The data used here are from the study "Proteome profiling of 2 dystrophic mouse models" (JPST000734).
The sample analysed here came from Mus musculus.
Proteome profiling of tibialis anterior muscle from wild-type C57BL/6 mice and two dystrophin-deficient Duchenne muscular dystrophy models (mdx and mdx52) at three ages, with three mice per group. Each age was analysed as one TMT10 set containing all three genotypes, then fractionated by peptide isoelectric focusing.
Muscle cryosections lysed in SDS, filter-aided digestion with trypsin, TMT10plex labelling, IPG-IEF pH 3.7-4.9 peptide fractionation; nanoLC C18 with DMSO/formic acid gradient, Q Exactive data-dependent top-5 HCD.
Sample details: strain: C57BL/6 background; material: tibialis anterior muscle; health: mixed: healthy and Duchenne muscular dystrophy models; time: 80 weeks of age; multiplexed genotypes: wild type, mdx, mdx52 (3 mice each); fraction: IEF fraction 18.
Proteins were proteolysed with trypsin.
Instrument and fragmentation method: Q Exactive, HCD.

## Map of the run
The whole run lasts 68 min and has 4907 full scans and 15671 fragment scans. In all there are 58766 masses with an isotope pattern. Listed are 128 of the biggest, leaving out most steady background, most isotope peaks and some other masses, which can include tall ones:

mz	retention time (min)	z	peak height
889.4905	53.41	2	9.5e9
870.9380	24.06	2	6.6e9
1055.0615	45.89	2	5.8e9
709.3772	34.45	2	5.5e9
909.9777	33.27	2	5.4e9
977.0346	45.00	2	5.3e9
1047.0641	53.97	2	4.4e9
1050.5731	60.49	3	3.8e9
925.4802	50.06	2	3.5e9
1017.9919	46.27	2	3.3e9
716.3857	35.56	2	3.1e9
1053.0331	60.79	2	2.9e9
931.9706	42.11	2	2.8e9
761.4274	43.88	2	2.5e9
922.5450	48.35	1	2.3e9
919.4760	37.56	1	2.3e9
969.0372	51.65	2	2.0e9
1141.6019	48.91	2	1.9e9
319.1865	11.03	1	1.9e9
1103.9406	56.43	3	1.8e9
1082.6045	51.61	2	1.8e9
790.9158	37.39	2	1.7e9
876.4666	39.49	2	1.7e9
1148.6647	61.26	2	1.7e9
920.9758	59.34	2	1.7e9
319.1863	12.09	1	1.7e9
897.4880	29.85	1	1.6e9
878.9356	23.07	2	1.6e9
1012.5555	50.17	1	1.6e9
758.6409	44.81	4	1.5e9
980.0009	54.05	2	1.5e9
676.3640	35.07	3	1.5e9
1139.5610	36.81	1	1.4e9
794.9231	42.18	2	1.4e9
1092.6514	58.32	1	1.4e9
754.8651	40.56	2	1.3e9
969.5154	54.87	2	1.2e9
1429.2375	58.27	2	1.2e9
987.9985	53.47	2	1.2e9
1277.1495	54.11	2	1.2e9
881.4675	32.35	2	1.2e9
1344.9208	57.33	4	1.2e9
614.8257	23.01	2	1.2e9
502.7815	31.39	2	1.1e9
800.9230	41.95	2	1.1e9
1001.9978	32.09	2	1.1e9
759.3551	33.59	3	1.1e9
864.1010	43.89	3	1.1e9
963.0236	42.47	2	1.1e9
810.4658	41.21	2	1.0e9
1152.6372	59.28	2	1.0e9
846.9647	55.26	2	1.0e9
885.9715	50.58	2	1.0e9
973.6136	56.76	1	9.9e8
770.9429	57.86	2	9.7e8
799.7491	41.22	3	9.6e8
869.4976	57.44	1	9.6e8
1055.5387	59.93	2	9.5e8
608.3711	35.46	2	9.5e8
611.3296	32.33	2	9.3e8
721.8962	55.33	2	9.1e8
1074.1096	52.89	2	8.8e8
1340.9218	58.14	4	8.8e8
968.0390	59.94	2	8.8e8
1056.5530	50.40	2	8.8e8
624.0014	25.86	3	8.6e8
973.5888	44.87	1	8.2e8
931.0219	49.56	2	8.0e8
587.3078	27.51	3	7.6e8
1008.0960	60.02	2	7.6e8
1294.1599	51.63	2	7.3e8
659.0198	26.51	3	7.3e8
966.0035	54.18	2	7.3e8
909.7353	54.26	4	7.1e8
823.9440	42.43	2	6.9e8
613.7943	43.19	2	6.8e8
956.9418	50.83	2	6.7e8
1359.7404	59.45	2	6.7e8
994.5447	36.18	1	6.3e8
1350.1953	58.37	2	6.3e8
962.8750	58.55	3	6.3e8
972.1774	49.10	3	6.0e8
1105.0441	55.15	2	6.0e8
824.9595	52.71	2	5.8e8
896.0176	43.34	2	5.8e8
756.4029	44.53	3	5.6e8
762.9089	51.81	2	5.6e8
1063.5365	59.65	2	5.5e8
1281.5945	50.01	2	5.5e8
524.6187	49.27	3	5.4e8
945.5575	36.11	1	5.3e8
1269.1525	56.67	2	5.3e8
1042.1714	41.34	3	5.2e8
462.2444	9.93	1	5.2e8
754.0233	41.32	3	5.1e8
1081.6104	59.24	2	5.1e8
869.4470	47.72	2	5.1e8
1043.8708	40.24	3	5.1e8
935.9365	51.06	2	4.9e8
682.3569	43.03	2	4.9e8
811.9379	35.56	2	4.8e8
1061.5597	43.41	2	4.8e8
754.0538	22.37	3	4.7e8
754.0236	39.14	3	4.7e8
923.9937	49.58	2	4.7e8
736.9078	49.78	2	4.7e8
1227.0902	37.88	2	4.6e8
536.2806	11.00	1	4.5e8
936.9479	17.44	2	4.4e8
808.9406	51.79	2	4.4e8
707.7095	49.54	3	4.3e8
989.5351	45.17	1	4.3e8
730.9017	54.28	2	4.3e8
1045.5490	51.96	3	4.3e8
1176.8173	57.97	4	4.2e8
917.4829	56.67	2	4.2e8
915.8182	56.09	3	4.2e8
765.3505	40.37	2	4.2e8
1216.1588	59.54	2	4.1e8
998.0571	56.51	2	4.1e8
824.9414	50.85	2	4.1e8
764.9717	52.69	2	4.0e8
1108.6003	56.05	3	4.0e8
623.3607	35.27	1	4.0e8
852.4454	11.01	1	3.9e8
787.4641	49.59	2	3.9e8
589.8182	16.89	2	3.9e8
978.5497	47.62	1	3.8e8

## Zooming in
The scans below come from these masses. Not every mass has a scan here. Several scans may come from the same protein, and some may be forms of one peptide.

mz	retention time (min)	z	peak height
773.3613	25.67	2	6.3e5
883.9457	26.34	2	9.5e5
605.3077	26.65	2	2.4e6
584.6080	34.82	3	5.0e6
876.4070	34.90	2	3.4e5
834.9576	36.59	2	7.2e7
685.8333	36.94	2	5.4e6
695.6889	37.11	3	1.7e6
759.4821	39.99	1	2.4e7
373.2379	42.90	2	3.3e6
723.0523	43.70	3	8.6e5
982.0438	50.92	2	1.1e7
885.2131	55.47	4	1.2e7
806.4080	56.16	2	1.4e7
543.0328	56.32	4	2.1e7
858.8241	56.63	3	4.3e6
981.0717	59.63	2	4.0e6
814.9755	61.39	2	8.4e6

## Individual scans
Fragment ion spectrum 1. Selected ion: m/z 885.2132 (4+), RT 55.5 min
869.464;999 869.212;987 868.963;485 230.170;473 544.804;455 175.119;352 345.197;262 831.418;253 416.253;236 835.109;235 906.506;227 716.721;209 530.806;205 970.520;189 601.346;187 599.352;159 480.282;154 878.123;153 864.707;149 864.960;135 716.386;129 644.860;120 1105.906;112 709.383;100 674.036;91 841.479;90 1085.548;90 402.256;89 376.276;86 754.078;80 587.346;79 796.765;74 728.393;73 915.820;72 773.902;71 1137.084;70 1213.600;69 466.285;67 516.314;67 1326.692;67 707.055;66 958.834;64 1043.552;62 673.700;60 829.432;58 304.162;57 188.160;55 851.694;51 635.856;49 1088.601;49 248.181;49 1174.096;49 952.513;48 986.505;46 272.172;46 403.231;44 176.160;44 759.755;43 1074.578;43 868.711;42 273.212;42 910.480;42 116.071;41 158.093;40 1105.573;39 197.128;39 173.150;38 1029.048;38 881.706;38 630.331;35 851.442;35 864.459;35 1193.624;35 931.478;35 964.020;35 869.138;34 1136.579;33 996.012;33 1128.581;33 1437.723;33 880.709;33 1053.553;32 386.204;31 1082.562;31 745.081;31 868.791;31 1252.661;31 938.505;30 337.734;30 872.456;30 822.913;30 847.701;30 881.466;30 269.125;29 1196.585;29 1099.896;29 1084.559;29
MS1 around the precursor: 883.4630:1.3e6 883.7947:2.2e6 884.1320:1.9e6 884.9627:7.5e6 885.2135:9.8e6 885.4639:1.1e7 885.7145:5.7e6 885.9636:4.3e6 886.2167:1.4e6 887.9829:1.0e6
Matches:
1. [TMT6plex]-DK[TMT6plex]EQELSEEDK[TMT6plex]QLQDELEM[Oxidation]LVER via the M+1 peak	99%
Ions assigned:
y1: 175.12
y2: 304.16
y3: 403.23
y4: 516.31
y13++: 938.51
y14++: 996.01
b1: 345.20
b3++: 416.25
b4++: 480.28
b5: 1088.60
b5++: 544.80
b6++: 601.35
b7++: 644.86
b8++: 709.38
b9++: 773.90
b10++: 831.42
b11+++: 673.70
b12+++: 716.39
b13+++: 754.08
b14+++: 796.77
b15+++: 835.11
b16+++: 878.12
b17+++: 915.82
b18+++: 958.83
y1-NH3: 158.09
y3-NH3: 386.20
y5-CH4SO: 599.35
y6-CH4SO: 728.39
y7-CH4SO: 841.48
y8-CH4SO: 970.52
y9-CH4SO: 1085.55
y10-CH4SO: 1213.60
y11-CH4SO: 1326.69
y13-CH4SO++: 906.51
y14-CH4SO++: 964.02
b7-H2O++: 635.86
parent-CH4SO++++: 868.96
parent-NH3++++: 880.71
whole tag: 230.17
b11+++ isotope: 674.04
b12+++ isotope: 716.72
parent-CH4SO++++ isotope: 869.21
parent-CH4SO++++ 2nd isotope: 869.46

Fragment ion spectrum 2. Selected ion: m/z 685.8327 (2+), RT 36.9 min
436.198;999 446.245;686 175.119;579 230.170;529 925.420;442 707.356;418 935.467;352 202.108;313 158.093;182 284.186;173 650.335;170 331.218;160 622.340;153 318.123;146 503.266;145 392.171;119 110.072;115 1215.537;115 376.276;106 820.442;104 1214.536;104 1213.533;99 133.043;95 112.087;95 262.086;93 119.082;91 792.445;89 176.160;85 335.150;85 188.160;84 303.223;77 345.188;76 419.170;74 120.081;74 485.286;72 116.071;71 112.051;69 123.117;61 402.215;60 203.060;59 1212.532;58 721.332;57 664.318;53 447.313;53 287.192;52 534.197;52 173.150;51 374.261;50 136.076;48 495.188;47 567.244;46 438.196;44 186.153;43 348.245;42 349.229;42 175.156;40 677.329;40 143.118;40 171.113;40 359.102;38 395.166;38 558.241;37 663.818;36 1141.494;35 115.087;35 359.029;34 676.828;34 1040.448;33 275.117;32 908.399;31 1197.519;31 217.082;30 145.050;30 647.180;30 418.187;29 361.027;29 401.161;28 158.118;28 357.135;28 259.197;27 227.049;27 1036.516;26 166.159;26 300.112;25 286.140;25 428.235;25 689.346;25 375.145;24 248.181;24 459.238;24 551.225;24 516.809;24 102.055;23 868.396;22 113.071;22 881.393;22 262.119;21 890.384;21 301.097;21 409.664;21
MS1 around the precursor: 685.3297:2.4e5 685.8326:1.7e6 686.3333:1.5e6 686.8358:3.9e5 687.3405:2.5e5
Matches:
1. [TMT6plex]-TDGFGIDTC[Carbamidomethyl]R	99%
Ions assigned:
y1: 175.12
y2: 335.15
y3: 436.20
y4: 551.23
y6: 721.33
y7: 868.40
y8: 925.42
y9: 1040.45
b1: 331.22
b2: 446.25
b3: 503.27
b4: 650.34
b5: 707.36
b6: 820.44
b7: 935.47
b8: 1036.52
y1-NH3: 158.09
y2-NH3: 318.12
y3-H2O: 418.19
y3-NH3: 419.17
y4-NH3: 534.20
y8-NH3: 908.40
b2-H2O: 428.24
b5-H2O: 689.35
a1: 303.22
a4: 622.34
a6: 792.45
parent-H2O++: 676.83
GI-CO internal: 143.12
GI internal: 171.11
DT internal: 217.08
TC[Carbamidomethyl] internal: 262.09
GFG internal: 262.12
GID internal: 286.14
imm R-NH3: 112.09
imm F: 120.08
imm C(cam): 133.04
whole tag: 230.17
parent-H2O++ isotope: 677.33

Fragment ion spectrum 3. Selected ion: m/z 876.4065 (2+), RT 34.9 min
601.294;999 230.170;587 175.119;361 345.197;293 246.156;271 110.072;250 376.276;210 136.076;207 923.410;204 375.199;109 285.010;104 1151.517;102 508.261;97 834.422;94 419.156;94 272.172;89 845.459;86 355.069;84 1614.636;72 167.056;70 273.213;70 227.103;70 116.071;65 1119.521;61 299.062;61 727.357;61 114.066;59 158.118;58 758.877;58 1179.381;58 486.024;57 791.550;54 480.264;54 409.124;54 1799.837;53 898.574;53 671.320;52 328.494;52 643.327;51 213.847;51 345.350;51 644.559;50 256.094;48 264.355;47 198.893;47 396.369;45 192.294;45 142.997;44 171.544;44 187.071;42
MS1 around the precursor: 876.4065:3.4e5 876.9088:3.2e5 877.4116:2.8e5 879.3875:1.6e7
Matches:
1. [TMT6plex]-DYYHDLDPEEAR	99%
Ions assigned:
y1: 175.12
y2: 246.16
y3: 375.20
y5: 601.29
b1: 345.20
b2: 508.26
b3: 671.32
b5: 923.41
b7: 1151.52
a2: 480.26
a3: 643.33
PE internal: 227.10
imm H: 110.07
imm Y: 136.08
whole tag: 230.17

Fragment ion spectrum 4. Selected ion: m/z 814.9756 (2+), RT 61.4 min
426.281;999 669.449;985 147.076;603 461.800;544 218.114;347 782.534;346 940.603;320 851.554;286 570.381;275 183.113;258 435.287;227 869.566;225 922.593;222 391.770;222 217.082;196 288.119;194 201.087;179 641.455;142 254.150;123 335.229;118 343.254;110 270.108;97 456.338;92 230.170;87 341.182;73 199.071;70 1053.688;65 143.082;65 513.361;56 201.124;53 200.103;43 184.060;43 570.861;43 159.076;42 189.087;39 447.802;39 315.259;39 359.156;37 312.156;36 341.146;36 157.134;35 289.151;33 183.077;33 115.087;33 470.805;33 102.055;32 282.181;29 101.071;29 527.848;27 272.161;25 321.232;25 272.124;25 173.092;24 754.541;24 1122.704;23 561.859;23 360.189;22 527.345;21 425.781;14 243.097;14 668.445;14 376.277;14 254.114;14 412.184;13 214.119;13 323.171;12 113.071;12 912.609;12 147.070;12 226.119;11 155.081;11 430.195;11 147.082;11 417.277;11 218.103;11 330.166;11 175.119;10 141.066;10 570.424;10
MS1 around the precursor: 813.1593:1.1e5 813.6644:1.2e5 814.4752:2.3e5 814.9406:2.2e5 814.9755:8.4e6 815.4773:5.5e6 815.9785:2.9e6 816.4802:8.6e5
Matches:
1. [TMT6plex]-ILGGVISAISEAAAQ	99%
Ions assigned:
y1: 147.08
y2: 218.11
y3: 289.15
y4: 360.19
b1: 343.25
b2: 456.34
b3: 513.36
b4: 570.38
b5: 669.45
b6: 782.53
b7: 869.57
b8: 940.60
b9: 1053.69
y2-H2O: 200.10
y2-NH3: 201.09
y3-NH3: 272.12
b7-H2O: 851.55
b8-H2O: 922.59
b10-H2O: 1122.70
a1: 315.26
a5: 641.46
a6: 754.54
a8: 912.61
AA-CO internal: 115.09
SA-H2O internal: 141.07
AA internal: 143.08
SA internal: 159.08
IS-H2O internal: 183.11
SE-CO internal: 189.09
SE-H2O internal: 199.07
IS internal: 201.12
GGV internal: 214.12
SE internal: 217.08
ISA-H2O internal: 254.15
SEA-H2O internal: 270.11
ISA internal: 272.16
SEA internal: 288.12
ISE-H2O internal: 312.16
ISE internal: 330.17
SEAA internal: 359.16
imm Q: 101.07
imm E: 102.06
whole tag: 230.17

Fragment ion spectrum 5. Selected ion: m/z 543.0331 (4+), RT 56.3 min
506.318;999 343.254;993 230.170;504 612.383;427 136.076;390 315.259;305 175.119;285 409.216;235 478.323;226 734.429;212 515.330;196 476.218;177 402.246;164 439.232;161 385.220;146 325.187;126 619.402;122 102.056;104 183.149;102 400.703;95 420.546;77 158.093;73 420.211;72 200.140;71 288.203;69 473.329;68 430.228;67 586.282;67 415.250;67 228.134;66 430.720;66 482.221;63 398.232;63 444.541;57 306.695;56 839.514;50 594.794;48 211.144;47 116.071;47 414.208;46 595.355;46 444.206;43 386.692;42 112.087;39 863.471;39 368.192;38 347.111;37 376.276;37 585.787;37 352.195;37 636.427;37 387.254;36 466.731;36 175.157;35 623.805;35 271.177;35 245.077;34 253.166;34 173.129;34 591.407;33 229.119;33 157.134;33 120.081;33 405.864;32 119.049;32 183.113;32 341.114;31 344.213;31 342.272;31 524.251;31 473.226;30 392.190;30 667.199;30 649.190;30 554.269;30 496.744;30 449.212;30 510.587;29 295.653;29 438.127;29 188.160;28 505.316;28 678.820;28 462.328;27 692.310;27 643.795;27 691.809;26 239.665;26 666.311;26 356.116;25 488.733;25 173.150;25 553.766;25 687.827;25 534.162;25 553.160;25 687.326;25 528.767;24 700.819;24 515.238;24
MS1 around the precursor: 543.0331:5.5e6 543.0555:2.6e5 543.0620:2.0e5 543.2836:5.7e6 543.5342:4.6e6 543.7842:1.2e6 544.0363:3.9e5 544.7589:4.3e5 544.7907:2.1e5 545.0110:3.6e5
Matches:
1. [TMT6plex]-LYIDETVNDNIPLNLR plus a calcium ion in place of two protons (+37.947 Da), site not determined	90%
Ions assigned:
y1: 175.12
y2: 288.20
y3: 402.25
y4: 515.33
y5: 612.38
y5++: 306.70
y7: 839.51
y8++: 496.74
y9++: 553.77
b1: 343.25
b2: 506.32
b3: 619.40
b4: 734.43
b5: 863.47
y1-NH3: 158.09
y2-NH3: 271.18
y3-NH3: 385.22
y5-NH3: 595.36
y10-NH3++: 594.79
a1: 315.26
a2: 478.32
a3: 591.41
IP-CO internal: 183.15
NI-CO internal: 200.14
IP internal: 211.14
NI internal: 228.13
ID internal: 229.12
DE internal: 245.08
NIP internal: 325.19
ETVN internal: 444.21
imm E: 102.06
imm R-NH3: 112.09
imm Y: 136.08
whole tag: 230.17
y9++ isotope: 554.27

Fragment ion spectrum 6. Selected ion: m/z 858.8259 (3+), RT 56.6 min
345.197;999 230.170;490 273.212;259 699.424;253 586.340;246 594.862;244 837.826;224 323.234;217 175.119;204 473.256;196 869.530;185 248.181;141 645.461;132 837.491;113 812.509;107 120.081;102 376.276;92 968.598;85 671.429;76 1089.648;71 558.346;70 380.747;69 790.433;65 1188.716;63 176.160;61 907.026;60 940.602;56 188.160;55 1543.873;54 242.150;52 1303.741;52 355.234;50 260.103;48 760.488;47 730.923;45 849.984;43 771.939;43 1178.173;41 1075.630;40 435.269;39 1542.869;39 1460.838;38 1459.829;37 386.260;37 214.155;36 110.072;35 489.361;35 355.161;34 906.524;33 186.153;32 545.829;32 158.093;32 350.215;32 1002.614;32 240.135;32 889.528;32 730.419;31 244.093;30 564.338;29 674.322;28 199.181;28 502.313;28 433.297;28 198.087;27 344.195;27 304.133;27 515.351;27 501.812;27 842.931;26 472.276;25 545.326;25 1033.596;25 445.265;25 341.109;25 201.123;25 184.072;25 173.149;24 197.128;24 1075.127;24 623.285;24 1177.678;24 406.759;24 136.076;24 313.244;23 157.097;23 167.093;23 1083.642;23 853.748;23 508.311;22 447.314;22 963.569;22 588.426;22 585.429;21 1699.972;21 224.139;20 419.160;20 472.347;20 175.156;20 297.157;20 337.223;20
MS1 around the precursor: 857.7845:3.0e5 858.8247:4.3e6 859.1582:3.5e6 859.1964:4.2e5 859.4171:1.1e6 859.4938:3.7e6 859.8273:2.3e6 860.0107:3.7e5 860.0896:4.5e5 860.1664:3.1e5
Matches:
1. [TMT6plex]-N[Deamidated]QLILGVM[Oxidation]GVDVSLEDIK[TMT6plex]R	99%
Ions assigned:
y1: 175.12
y3: 645.46
y3++: 323.23
y4: 760.49
y4++: 380.75
y5: 889.53
y5++: 445.27
y6: 1002.61
y6++: 501.81
y7: 1089.65
y7++: 545.33
y8: 1188.72
y8++: 594.86
y9: 1303.74
y11: 1459.83
y11++: 730.42
b1: 345.20
b2: 473.26
b3: 586.34
b4: 699.42
b5: 812.51
b6: 869.53
b7: 968.60
y1-NH3: 158.09
y2-NH3: 515.35
y12-CH4SO: 1542.87
a3: 558.35
a4: 671.43
a7: 940.60
parent-CH4SO+++: 837.49
GV internal: 157.10
SL internal: 201.12
QL-CO internal: 214.16
QL internal: 242.15
GVM[Oxidation] internal: 304.13
QLI internal: 355.23
M[Oxidation]GVD internal: 419.16
whole tag: 230.17
y6++ isotope: 502.31
y7++ isotope: 545.83
y11++ isotope: 730.92
parent-CH4SO+++ isotope: 837.83
y11 isotope: 1460.84
y12-CH4SO isotope: 1543.87

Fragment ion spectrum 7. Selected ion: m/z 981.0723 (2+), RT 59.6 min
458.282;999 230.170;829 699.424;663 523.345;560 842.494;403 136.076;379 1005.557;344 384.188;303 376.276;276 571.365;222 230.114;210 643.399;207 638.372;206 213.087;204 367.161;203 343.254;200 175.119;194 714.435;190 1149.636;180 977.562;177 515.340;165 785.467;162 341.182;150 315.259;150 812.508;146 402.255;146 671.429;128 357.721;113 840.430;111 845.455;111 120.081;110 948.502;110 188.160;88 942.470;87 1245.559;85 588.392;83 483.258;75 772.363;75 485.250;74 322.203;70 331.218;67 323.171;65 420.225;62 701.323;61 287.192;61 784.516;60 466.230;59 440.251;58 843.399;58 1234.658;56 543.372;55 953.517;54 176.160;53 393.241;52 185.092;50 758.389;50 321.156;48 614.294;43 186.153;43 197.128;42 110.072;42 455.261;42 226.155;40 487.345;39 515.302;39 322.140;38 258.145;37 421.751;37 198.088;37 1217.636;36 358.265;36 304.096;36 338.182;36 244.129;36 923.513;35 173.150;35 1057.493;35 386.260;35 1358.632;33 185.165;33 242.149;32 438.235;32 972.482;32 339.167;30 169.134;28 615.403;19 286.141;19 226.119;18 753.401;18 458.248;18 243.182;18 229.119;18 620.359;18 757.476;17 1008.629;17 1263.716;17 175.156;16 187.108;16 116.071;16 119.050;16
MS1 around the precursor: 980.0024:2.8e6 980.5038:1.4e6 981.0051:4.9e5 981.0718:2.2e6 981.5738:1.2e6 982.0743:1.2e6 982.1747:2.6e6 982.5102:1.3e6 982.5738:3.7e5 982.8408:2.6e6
Matches:
1. [TMT6plex]-LDIQLPVISDDFK[TMT6plex]	99%
Ions assigned:
y1: 376.28
y2: 523.35
y3: 638.37
y4: 753.40
y5: 840.43
y6: 953.52
y8: 1149.64
b1: 343.25
b2: 458.28
b3: 571.37
b4: 699.42
b5: 812.51
b7: 1008.63
y1-H2O: 358.27
y3-H2O: 620.36
a1: 315.26
a3: 543.37
a4: 671.43
a5: 784.52
imm F: 120.08
whole tag: 230.17

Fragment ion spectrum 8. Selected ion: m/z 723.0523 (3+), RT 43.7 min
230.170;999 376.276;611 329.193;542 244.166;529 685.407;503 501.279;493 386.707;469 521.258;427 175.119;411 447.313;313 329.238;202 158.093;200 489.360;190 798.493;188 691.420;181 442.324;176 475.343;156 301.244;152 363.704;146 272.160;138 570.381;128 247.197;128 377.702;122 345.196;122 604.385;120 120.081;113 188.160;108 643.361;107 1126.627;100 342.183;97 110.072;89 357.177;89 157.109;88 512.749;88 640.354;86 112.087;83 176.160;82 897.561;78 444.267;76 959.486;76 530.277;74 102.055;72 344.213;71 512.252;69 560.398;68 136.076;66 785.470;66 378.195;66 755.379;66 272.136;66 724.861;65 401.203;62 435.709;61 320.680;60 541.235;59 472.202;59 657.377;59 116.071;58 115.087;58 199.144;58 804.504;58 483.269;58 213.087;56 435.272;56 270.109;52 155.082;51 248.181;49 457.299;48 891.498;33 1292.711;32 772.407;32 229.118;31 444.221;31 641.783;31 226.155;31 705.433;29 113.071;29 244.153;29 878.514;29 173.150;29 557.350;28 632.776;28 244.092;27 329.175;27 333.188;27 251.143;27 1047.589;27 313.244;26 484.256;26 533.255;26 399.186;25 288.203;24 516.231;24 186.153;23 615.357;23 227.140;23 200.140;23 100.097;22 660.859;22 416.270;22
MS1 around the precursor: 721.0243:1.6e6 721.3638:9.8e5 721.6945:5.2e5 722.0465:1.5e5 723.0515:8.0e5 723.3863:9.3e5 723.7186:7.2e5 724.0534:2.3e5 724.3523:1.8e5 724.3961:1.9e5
Matches:
1. [TMT6plex]-VLQDLVNDGPDDRPAGTR	99%
Ions assigned:
y1: 175.12
y3: 333.19
y5: 501.28
y5++: 251.14
y6: 657.38
y6++: 329.19
y7: 772.41
y7++: 386.71
y8++: 444.22
y10++: 521.26
y15+++: 533.26
b1: 329.24
b2: 442.32
b3: 570.38
b4: 685.41
b5: 798.49
b6: 897.56
b8: 1126.63
y1-H2O: 157.11
y1-NH3: 158.09
y5-H2O: 483.27
y5-NH3: 484.26
y6-NH3: 640.35
y6-NH3++: 320.68
y7-NH3: 755.38
y7-H2O++: 377.70
y7-NH3++: 378.20
y8-NH3++: 435.71
y10-H2O++: 512.25
y10-NH3++: 512.75
a1: 301.24
GP internal: 155.08
PD internal: 213.09
DL internal: 229.12
QD internal: 244.09
DGP internal: 270.11
DR internal: 272.14
LQD internal: 357.18
imm R-NH3: 112.09
whole tag: 230.17

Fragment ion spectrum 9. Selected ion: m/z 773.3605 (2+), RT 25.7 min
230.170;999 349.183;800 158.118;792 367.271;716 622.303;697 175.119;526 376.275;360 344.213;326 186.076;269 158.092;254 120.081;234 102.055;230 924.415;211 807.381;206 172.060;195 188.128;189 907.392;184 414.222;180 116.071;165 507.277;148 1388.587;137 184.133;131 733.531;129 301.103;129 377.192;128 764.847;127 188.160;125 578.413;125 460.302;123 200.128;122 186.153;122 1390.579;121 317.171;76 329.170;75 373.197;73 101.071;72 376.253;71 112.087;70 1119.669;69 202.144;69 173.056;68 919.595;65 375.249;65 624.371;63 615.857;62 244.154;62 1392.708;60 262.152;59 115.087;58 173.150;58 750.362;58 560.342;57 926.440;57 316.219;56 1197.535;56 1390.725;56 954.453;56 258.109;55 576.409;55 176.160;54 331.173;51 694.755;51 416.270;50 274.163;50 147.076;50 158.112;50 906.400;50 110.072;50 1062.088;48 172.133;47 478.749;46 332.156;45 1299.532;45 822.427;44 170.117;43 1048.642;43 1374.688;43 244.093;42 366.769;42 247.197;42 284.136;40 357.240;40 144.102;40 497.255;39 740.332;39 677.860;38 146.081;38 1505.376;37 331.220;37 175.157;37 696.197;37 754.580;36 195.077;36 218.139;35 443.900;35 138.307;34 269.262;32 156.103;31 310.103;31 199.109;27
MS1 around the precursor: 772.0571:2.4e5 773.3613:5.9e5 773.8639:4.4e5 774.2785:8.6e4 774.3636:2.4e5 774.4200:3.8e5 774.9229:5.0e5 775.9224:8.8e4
Matches:
1. [TMT6plex]-NYDQGFQDSSR	99%
Ions assigned:
y1: 175.12
y2: 262.15
y3: 349.18
y8: 924.42
b1: 344.21
b2: 507.28
b3: 622.30
b4: 750.36
b5: 807.38
b6: 954.45
b8: 1197.54
y1-NH3: 158.09
y3-H2O: 331.17
y3-NH3: 332.16
y8-H2O: 906.40
y8-NH3: 907.39
a1: 316.22
parent-NH3++: 764.85
imm Q: 101.07
imm R-NH3: 112.09
imm F: 120.08
whole tag: 230.17

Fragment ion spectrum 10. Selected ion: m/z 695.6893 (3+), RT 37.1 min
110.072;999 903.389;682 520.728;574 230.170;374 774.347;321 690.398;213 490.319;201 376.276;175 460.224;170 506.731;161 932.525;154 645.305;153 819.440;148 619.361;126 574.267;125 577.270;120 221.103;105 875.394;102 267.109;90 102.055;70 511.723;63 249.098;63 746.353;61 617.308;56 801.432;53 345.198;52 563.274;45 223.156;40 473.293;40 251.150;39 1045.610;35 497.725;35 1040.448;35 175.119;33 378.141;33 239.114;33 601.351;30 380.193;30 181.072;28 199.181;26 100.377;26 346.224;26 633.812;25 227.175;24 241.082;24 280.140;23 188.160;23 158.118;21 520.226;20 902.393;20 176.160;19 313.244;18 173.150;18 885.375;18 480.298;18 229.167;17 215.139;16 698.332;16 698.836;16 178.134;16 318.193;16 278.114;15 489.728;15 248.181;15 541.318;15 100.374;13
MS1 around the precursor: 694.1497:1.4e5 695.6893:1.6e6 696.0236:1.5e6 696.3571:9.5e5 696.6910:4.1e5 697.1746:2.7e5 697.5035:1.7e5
Matches:
1. [TMT6plex]-N[Deamidated]DNAEEHLLEAENK[TMT6plex]	99%
Ions assigned:
y1: 376.28
y2: 490.32
y3: 619.36
y4: 690.40
y5: 819.44
y6: 932.53
y7: 1045.61
b1: 345.20
b2: 460.22
b3: 574.27
b4: 645.31
b5: 774.35
b6: 903.39
b7: 1040.45
b7++: 520.73
b8++: 577.27
b9++: 633.81
b10++: 698.33
y2-NH3: 473.29
y3-H2O: 601.35
y5-H2O: 801.43
b6-H2O: 885.38
b7-H2O++: 511.72
a4: 617.31
a5: 746.35
a6: 875.39
LL-CO internal: 199.18
HL-CO internal: 223.16
LL internal: 227.18
EH-CO internal: 239.11
EH-H2O internal: 249.10
HL internal: 251.15
EH internal: 267.11
EHL internal: 380.19
imm E: 102.06
imm H: 110.07
whole tag: 230.17
b10++ isotope: 698.84

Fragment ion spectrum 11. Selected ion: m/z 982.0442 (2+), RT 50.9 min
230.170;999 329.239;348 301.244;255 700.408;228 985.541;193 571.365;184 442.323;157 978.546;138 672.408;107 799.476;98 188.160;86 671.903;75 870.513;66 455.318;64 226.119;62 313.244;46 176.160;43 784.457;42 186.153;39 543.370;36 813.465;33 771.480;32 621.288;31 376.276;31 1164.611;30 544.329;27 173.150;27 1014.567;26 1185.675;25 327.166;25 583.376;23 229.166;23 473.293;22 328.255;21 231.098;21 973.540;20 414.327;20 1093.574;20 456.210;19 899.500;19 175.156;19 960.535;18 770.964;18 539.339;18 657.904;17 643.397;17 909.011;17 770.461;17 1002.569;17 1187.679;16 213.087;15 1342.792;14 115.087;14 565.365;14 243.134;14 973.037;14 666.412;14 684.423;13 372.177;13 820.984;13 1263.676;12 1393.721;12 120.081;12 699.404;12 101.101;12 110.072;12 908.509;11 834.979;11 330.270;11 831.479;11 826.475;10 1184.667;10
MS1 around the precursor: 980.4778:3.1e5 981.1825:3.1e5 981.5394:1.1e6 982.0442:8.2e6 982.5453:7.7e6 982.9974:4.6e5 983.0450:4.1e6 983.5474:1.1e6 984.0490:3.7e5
Matches:
1. [TMT6plex]-VLEEVADK[TMT6plex]PQTEF	99%
Ions assigned:
y5: 621.29
y6: 978.55
y7: 1093.57
y8: 1164.61
y9: 1263.68
b1: 329.24
b2: 442.32
b3: 571.37
b4: 700.41
b5: 799.48
b6: 870.51
b7: 985.54
b8: 1342.79
b8++: 671.90
b10++: 784.46
b11++: 834.98
b12++: 899.50
y6-H2O: 960.54
b11-NH3++: 826.48
a1: 301.24
a2: 414.33
a3: 543.37
a5: 771.48
parent-H2O++: 973.04
TE-H2O internal: 213.09
PQ internal: 226.12
TE internal: 231.10
LE internal: 243.13
PQT internal: 327.17
LEE internal: 372.18
K[TMT6plex]P internal: 455.32
PQTE internal: 456.21
DK[TMT6plex] internal: 473.29
ADK[TMT6plex] internal: 544.33
K[TMT6plex]PQ internal: 583.38
VADK[TMT6plex] internal: 643.40
K[TMT6plex]PQT internal: 684.42
imm F: 120.08
whole tag: 230.17
b8++ isotope: 672.41
parent-H2O++ isotope: 973.54

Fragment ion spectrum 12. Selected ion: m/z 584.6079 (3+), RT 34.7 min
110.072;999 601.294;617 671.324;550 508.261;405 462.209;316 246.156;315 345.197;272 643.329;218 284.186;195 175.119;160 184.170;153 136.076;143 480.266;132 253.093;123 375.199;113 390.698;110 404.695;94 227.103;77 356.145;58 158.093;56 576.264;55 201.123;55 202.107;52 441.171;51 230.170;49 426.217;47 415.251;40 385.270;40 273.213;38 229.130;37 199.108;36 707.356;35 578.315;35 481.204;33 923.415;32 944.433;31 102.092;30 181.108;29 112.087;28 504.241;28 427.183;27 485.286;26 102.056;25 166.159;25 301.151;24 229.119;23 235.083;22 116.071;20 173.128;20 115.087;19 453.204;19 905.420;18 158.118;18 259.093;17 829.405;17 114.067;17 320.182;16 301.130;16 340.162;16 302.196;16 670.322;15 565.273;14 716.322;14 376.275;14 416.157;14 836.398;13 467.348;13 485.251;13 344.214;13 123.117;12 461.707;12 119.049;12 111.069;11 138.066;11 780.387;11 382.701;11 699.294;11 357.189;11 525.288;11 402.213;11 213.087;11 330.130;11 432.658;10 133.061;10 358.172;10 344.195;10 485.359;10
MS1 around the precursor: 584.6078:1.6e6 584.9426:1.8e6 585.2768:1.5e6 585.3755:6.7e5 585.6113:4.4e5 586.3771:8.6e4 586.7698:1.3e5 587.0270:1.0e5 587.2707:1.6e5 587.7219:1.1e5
Same neutral mass as scan 3, in a different charge state and at about the same time. Recurring here: that scan's b1, b2, b3, b5, y1, y2, y3 and y5.
Matches:
1. [TMT6plex]-DYYHDLDPEEAR	99%
Ions assigned:
y1: 175.12
y2: 246.16
y3: 375.20
y4: 504.24
y5: 601.29
y5++: 301.15
y6: 716.32
y7: 829.41
y8: 944.43
b1: 345.20
b2: 508.26
b3: 671.32
b4++: 404.70
b5: 923.42
b5++: 462.21
b7++: 576.26
y1-NH3: 158.09
y2-NH3: 229.13
y3-H2O: 357.19
y3-NH3: 358.17
y6-NH3: 699.29
b5-H2O++: 453.20
a2: 480.27
a3: 643.33
PE-CO internal: 199.11
DL-CO internal: 201.12
DP internal: 213.09
PE internal: 227.10
DL internal: 229.12
HD internal: 253.09
EE internal: 259.09
YH internal: 301.13
EEA internal: 330.13
PEE internal: 356.15
YHD internal: 416.16
PEEA internal: 427.18
HDLD internal: 481.20
imm E: 102.06
imm H: 110.07
imm R-NH3: 112.09
imm Y: 136.08
whole tag: 230.17

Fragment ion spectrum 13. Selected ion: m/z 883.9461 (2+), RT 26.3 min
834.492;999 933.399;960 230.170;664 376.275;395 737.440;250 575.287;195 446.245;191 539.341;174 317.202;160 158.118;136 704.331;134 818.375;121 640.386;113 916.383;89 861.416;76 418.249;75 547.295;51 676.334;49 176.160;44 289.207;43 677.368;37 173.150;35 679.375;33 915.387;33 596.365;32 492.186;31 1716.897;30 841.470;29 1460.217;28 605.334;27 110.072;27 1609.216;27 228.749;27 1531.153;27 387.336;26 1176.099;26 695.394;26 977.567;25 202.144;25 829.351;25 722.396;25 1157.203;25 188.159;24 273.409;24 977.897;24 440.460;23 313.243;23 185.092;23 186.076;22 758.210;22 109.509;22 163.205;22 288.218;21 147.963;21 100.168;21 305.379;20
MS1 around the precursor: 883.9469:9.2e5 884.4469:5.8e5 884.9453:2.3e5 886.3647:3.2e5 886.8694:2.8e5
Matches:
1. [TMT6plex]-SEEENDPPTYK[TMT6plex]	99%
Ions assigned:
y1: 376.28
y2: 539.34
y3: 640.39
y4: 737.44
y5: 834.49
b1: 317.20
b2: 446.25
b3: 575.29
b4: 704.33
b5: 818.38
b6: 933.40
b6-H2O: 915.39
a1: 289.21
a2: 418.25
a3: 547.30
a4: 676.33
whole tag: 230.17

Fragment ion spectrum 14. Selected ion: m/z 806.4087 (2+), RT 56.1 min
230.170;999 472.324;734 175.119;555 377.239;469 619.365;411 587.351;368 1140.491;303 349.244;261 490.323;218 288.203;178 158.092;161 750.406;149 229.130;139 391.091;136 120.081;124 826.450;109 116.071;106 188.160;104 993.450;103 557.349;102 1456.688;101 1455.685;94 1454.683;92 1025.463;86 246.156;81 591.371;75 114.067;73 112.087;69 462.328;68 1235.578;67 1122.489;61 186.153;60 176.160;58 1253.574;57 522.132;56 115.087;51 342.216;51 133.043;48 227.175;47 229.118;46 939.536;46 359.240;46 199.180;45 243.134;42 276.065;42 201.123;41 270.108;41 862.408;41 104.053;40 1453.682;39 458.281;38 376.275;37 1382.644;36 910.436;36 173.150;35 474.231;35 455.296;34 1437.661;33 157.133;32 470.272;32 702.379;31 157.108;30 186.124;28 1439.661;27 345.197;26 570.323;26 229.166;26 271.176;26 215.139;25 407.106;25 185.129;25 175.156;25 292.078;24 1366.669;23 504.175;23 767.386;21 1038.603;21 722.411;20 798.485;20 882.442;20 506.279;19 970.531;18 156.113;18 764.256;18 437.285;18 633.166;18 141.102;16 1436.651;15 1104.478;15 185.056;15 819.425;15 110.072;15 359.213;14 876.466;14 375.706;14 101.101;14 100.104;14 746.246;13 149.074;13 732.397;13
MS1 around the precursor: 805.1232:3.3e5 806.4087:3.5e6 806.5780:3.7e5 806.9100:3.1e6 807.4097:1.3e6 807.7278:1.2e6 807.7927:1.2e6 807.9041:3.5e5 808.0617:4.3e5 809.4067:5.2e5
Matches:
1. [TMT6plex]-FLEMC[Carbamidomethyl]DDLLAR	99%
Ions assigned:
y1: 175.12
y2: 246.16
y3: 359.24
y4: 472.32
y5: 587.35
y6: 702.38
y7: 862.41
y8: 993.45
y9: 1122.49
y10: 1235.58
b1: 377.24
b2: 490.32
b3: 619.37
b4: 750.41
b5: 910.44
b6: 1025.46
b7: 1140.49
b8: 1253.57
b9: 1366.67
y1-H2O: 157.11
y1-NH3: 158.09
y2-NH3: 229.13
y3-NH3: 342.22
y4-NH3: 455.30
y5-NH3: 570.32
y9-H2O: 1104.48
b4-H2O: 732.40
a1: 349.24
a2: 462.33
a3: 591.37
a4: 722.41
a5: 882.44
LA-CO internal: 157.13
LA internal: 185.13
LL-CO internal: 199.18
DL-CO internal: 201.12
LE-CO internal: 215.14
LL internal: 227.18
DL internal: 229.12
LE internal: 243.13
C[Carbamidomethyl]D internal: 276.07
MC[Carbamidomethyl] internal: 292.08
C[Carbamidomethyl]DD internal: 391.09
MC[Carbamidomethyl]D internal: 407.11
C[Carbamidomethyl]DDL internal: 504.18
MC[Carbamidomethyl]DD internal: 522.13
imm M: 104.05
imm R-NH3: 112.09
imm F: 120.08
imm C(cam): 133.04
whole tag: 230.17

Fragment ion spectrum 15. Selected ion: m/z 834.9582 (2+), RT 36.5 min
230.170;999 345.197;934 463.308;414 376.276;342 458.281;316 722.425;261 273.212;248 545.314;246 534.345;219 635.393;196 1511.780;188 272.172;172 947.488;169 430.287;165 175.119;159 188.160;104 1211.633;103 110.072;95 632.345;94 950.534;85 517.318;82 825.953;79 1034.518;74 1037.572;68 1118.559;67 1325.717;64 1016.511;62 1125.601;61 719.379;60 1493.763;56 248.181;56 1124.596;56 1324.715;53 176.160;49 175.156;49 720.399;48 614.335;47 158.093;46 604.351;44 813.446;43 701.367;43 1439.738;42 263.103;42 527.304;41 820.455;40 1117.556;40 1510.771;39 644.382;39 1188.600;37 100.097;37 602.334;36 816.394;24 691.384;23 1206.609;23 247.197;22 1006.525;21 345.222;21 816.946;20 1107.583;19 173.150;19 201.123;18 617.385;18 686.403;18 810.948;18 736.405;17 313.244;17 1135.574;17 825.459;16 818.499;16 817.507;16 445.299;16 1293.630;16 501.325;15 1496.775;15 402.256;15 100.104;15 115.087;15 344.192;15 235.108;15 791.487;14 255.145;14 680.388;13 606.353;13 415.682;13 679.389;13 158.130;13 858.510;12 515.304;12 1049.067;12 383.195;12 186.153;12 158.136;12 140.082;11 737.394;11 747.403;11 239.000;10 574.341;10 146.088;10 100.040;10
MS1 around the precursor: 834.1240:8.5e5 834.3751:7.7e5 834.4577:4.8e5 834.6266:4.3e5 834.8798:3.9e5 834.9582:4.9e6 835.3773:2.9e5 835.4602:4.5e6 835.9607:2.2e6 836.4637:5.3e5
Matches:
1. [TMT6plex]-DLSSSDLSTASK[TMT6plex]	99%
Ions assigned:
y1: 376.28
y2: 463.31
y3: 534.35
y4: 635.39
y5: 722.43
y7: 950.53
y8: 1037.57
y9: 1124.60
y10: 1211.63
y11: 1324.72
b1: 345.20
b2: 458.28
b3: 545.31
b4: 632.35
b5: 719.38
b7: 947.49
b8: 1034.52
b9: 1135.57
b10: 1206.61
b11: 1293.63
y2-H2O: 445.30
y4-H2O: 617.39
y9-NH3: 1107.58
b3-H2O: 527.30
b4-H2O: 614.34
b5-H2O: 701.37
b6-H2O: 816.39
b8-H2O: 1016.51
b9-H2O: 1117.56
b10-H2O: 1188.60
a2: 430.29
a3: 517.32
a4: 604.35
a5: 691.38
a8: 1006.53
parent-H2O++: 825.95
LS internal: 201.12
whole tag: 230.17
y9 isotope: 1125.60
y11 isotope: 1325.72

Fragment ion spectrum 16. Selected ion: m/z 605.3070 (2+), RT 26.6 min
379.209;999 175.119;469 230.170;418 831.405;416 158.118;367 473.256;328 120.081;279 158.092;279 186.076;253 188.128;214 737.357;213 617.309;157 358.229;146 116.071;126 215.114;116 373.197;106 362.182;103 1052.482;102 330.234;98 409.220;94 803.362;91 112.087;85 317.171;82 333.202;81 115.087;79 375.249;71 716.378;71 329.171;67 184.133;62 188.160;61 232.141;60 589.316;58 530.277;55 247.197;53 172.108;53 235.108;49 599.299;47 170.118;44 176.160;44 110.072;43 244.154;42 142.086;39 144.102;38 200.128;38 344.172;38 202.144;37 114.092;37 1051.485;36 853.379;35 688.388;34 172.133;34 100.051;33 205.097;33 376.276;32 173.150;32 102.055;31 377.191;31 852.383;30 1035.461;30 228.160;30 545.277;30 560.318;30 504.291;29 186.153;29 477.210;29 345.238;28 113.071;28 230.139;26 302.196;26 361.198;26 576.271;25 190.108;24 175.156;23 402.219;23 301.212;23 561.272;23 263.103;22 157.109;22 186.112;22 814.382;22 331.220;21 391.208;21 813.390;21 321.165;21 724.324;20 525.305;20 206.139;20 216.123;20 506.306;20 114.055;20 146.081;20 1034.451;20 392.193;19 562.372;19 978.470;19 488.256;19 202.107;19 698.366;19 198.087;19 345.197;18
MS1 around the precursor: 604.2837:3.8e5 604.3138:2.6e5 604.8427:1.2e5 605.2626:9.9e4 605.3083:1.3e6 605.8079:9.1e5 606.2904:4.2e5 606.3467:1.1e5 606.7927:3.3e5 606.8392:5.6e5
Matches:
1. [TMT6plex]-QDGSVDFGR	99%
Ions assigned:
y1: 175.12
y2: 232.14
y3: 379.21
y7: 737.36
y8: 852.38
b1: 358.23
b2: 473.26
b3: 530.28
b4: 617.31
b5: 716.38
b6: 831.41
b7: 978.47
y1-H2O: 157.11
y1-NH3: 158.09
y2-NH3: 215.11
y3-H2O: 361.20
y3-NH3: 362.18
y4-NH3: 477.21
b4-H2O: 599.30
b5-H2O: 698.37
b6-H2O: 813.39
b6-NH3: 814.38
a1: 330.23
a4: 589.32
a5: 688.39
FG internal: 205.10
DF-CO internal: 235.11
DF internal: 263.10
imm R-NH3: 112.09
imm F: 120.08
whole tag: 230.17
Probably co-isolated: [TMT6plex]-EEGEEFSR, charge 2, m/z 606.29; its peaks: y3 409.22, b2 488.26, b3 545.28, y6 724.32, b5 803.36

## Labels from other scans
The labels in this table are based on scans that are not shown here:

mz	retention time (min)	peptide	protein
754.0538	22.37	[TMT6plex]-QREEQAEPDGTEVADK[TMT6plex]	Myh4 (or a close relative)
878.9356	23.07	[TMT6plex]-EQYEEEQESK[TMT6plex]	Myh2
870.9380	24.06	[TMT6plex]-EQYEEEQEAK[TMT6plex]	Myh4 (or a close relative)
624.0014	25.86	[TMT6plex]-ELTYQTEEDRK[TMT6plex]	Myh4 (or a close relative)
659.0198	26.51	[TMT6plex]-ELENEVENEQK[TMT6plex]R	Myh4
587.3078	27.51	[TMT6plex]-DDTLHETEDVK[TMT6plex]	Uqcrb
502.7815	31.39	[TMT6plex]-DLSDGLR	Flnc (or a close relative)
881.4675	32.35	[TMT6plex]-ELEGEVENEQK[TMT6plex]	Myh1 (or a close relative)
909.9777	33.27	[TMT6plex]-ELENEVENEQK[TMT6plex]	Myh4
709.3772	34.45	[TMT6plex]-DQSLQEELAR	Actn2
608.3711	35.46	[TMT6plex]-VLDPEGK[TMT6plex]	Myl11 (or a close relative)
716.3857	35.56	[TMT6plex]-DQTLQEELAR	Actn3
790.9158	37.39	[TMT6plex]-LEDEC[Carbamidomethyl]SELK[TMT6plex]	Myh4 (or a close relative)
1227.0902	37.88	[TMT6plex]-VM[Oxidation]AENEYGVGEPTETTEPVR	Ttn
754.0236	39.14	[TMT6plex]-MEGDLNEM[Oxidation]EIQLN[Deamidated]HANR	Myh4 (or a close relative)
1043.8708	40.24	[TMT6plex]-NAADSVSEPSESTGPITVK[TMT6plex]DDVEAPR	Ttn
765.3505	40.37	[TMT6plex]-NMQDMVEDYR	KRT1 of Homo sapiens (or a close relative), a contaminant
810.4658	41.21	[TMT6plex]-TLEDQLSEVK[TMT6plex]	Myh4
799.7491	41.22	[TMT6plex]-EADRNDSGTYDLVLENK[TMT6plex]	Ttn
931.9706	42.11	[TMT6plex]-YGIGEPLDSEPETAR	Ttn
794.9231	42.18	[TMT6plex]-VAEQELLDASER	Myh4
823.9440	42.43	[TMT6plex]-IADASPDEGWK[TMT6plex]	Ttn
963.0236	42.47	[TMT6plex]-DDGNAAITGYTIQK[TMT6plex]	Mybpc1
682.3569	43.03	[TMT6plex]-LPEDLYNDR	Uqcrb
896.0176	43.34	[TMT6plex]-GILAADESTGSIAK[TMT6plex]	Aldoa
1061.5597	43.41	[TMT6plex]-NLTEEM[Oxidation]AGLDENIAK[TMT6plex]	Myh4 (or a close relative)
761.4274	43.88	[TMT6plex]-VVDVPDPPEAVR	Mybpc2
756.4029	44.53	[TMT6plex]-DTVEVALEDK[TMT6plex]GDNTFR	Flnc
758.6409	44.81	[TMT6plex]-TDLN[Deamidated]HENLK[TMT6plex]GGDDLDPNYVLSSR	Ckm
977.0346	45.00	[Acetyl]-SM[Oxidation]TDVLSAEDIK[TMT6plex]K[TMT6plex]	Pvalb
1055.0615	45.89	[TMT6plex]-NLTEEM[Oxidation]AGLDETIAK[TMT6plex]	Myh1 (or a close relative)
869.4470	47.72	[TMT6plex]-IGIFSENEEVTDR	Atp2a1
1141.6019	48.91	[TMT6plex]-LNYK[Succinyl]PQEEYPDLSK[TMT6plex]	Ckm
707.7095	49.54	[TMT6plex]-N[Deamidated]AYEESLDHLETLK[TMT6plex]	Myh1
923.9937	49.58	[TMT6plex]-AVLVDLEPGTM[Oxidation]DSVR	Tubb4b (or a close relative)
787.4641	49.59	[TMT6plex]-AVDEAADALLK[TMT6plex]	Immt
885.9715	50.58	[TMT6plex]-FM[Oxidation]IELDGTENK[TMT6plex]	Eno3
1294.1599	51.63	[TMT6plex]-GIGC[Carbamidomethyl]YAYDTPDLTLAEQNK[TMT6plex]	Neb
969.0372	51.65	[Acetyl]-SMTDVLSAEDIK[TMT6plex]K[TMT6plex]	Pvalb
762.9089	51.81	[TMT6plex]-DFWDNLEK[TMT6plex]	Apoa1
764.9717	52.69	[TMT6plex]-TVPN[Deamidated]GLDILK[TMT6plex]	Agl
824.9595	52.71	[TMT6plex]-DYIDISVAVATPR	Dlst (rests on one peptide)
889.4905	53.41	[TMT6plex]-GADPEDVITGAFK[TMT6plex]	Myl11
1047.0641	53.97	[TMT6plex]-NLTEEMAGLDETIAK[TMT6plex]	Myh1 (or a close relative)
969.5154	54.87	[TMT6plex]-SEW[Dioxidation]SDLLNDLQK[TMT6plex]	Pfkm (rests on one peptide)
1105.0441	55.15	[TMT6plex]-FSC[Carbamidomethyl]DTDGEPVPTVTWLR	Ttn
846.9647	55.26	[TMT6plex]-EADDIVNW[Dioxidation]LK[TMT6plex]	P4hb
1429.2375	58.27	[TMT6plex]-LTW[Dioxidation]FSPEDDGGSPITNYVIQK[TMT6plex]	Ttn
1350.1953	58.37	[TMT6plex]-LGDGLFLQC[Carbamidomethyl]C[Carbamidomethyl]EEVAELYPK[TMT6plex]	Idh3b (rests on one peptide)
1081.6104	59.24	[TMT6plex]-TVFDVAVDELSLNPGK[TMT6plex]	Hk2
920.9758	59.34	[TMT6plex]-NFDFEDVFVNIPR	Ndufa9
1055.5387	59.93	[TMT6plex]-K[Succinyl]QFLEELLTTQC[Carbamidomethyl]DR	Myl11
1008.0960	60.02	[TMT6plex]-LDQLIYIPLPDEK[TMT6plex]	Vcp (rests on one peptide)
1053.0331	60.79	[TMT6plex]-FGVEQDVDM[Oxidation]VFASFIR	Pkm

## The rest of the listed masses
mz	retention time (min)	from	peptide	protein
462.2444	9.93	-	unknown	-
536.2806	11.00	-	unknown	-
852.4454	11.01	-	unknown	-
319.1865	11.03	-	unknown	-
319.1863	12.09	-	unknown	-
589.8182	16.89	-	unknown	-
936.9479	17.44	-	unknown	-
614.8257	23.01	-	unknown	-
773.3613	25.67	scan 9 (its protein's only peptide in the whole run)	[TMT6plex]-NYDQGFQDSSR	Xpnpep2 (rests on one peptide)
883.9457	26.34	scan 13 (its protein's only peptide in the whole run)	[TMT6plex]-SEEENDPPTYK[TMT6plex]	Hdlbp (rests on one peptide)
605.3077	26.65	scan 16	[TMT6plex]-QDGSVDFGR	Fgb
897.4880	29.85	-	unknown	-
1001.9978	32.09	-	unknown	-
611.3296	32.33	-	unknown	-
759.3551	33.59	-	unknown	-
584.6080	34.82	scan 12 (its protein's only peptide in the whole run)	[TMT6plex]-DYYHDLDPEEAR	Hspa12b (rests on one peptide)
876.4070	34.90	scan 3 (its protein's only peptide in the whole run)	[TMT6plex]-DYYHDLDPEEAR	Hspa12b (rests on one peptide)
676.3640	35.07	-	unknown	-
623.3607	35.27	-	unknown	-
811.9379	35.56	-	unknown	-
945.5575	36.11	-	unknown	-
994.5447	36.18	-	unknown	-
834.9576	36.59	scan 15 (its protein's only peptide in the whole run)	[TMT6plex]-DLSSSDLSTASK[TMT6plex]	Pzp (rests on one peptide)
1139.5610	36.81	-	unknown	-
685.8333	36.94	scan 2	[TMT6plex]-TDGFGIDTC[Carbamidomethyl]R	Capns1
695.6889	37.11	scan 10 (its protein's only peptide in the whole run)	[TMT6plex]-N[Deamidated]DNAEEHLLEAENK[TMT6plex]	Bcap29 (rests on one peptide)
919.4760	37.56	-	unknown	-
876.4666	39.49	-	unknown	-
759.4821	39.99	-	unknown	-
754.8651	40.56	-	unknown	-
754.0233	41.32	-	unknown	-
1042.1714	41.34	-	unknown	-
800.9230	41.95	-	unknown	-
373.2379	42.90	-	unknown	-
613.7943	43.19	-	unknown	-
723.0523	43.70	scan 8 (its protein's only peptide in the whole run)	[TMT6plex]-VLQDLVNDGPDDRPAGTR	Pdlim3 (rests on one peptide)
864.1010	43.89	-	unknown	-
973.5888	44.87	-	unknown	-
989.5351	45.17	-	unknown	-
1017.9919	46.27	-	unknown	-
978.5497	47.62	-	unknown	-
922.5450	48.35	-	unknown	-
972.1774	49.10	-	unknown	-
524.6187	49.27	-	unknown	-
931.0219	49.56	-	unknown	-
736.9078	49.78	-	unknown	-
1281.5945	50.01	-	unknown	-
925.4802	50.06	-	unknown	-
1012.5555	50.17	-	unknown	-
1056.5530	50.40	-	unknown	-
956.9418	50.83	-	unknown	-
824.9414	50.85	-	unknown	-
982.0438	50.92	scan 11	[TMT6plex]-VLEEVADK[TMT6plex]PQTEF	Trim72
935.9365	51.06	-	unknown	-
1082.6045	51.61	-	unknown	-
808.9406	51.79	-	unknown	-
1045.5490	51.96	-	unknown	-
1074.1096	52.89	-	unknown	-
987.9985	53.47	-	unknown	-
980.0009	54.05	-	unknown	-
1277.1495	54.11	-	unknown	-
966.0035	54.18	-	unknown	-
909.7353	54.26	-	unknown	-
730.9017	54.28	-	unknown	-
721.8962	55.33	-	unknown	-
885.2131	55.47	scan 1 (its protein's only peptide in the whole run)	[TMT6plex]-DK[TMT6plex]EQELSEEDK[TMT6plex]QLQDELEM[Oxidation]LVER via the M+1 peak	Psmd2 (rests on one peptide)
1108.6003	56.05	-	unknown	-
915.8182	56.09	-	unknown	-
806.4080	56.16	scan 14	[TMT6plex]-FLEMC[Carbamidomethyl]DDLLAR	Hspa4
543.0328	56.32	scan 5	[TMT6plex]-LYIDETVNDNIPLNLR, carrying a calcium ion in place of two protons (+37.947 Da) at an undetermined site	Fgb
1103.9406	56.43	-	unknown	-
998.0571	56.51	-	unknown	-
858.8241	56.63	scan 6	[TMT6plex]-N[Deamidated]QLILGVM[Oxidation]GVDVSLEDIK[TMT6plex]R	Cacna2d1
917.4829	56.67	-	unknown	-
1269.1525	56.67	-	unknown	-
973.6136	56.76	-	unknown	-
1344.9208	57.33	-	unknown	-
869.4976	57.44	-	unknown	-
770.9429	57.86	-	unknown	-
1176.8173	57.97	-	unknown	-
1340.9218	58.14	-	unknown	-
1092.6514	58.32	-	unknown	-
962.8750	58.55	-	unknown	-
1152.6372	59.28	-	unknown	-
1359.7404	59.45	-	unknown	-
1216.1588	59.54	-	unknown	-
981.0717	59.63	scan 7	[TMT6plex]-LDIQLPVISDDFK[TMT6plex]	Trim72
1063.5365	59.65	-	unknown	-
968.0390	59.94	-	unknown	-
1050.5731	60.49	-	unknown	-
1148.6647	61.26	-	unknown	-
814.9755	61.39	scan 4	[TMT6plex]-ILGGVISAISEAAAQ	Capns1

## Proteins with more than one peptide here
- Scans 2 and 4: 2 peptides of Calpain small subunit 1 (Capns1, O88456). These scans cover residues 61-75 and 136-145 of its 268 residues.
- Scans 5 and 16: 2 peptides of Fibrinogen beta chain (Fgb, Q8K0E8). These scans cover residues 171-186 and 276-284 of its 481 residues.
- Scans 7 and 11: 2 peptides of Tripartite motif-containing protein 72 (Trim72, Q1XH17). These scans cover residues 225-237 and 261-273 of its 477 residues.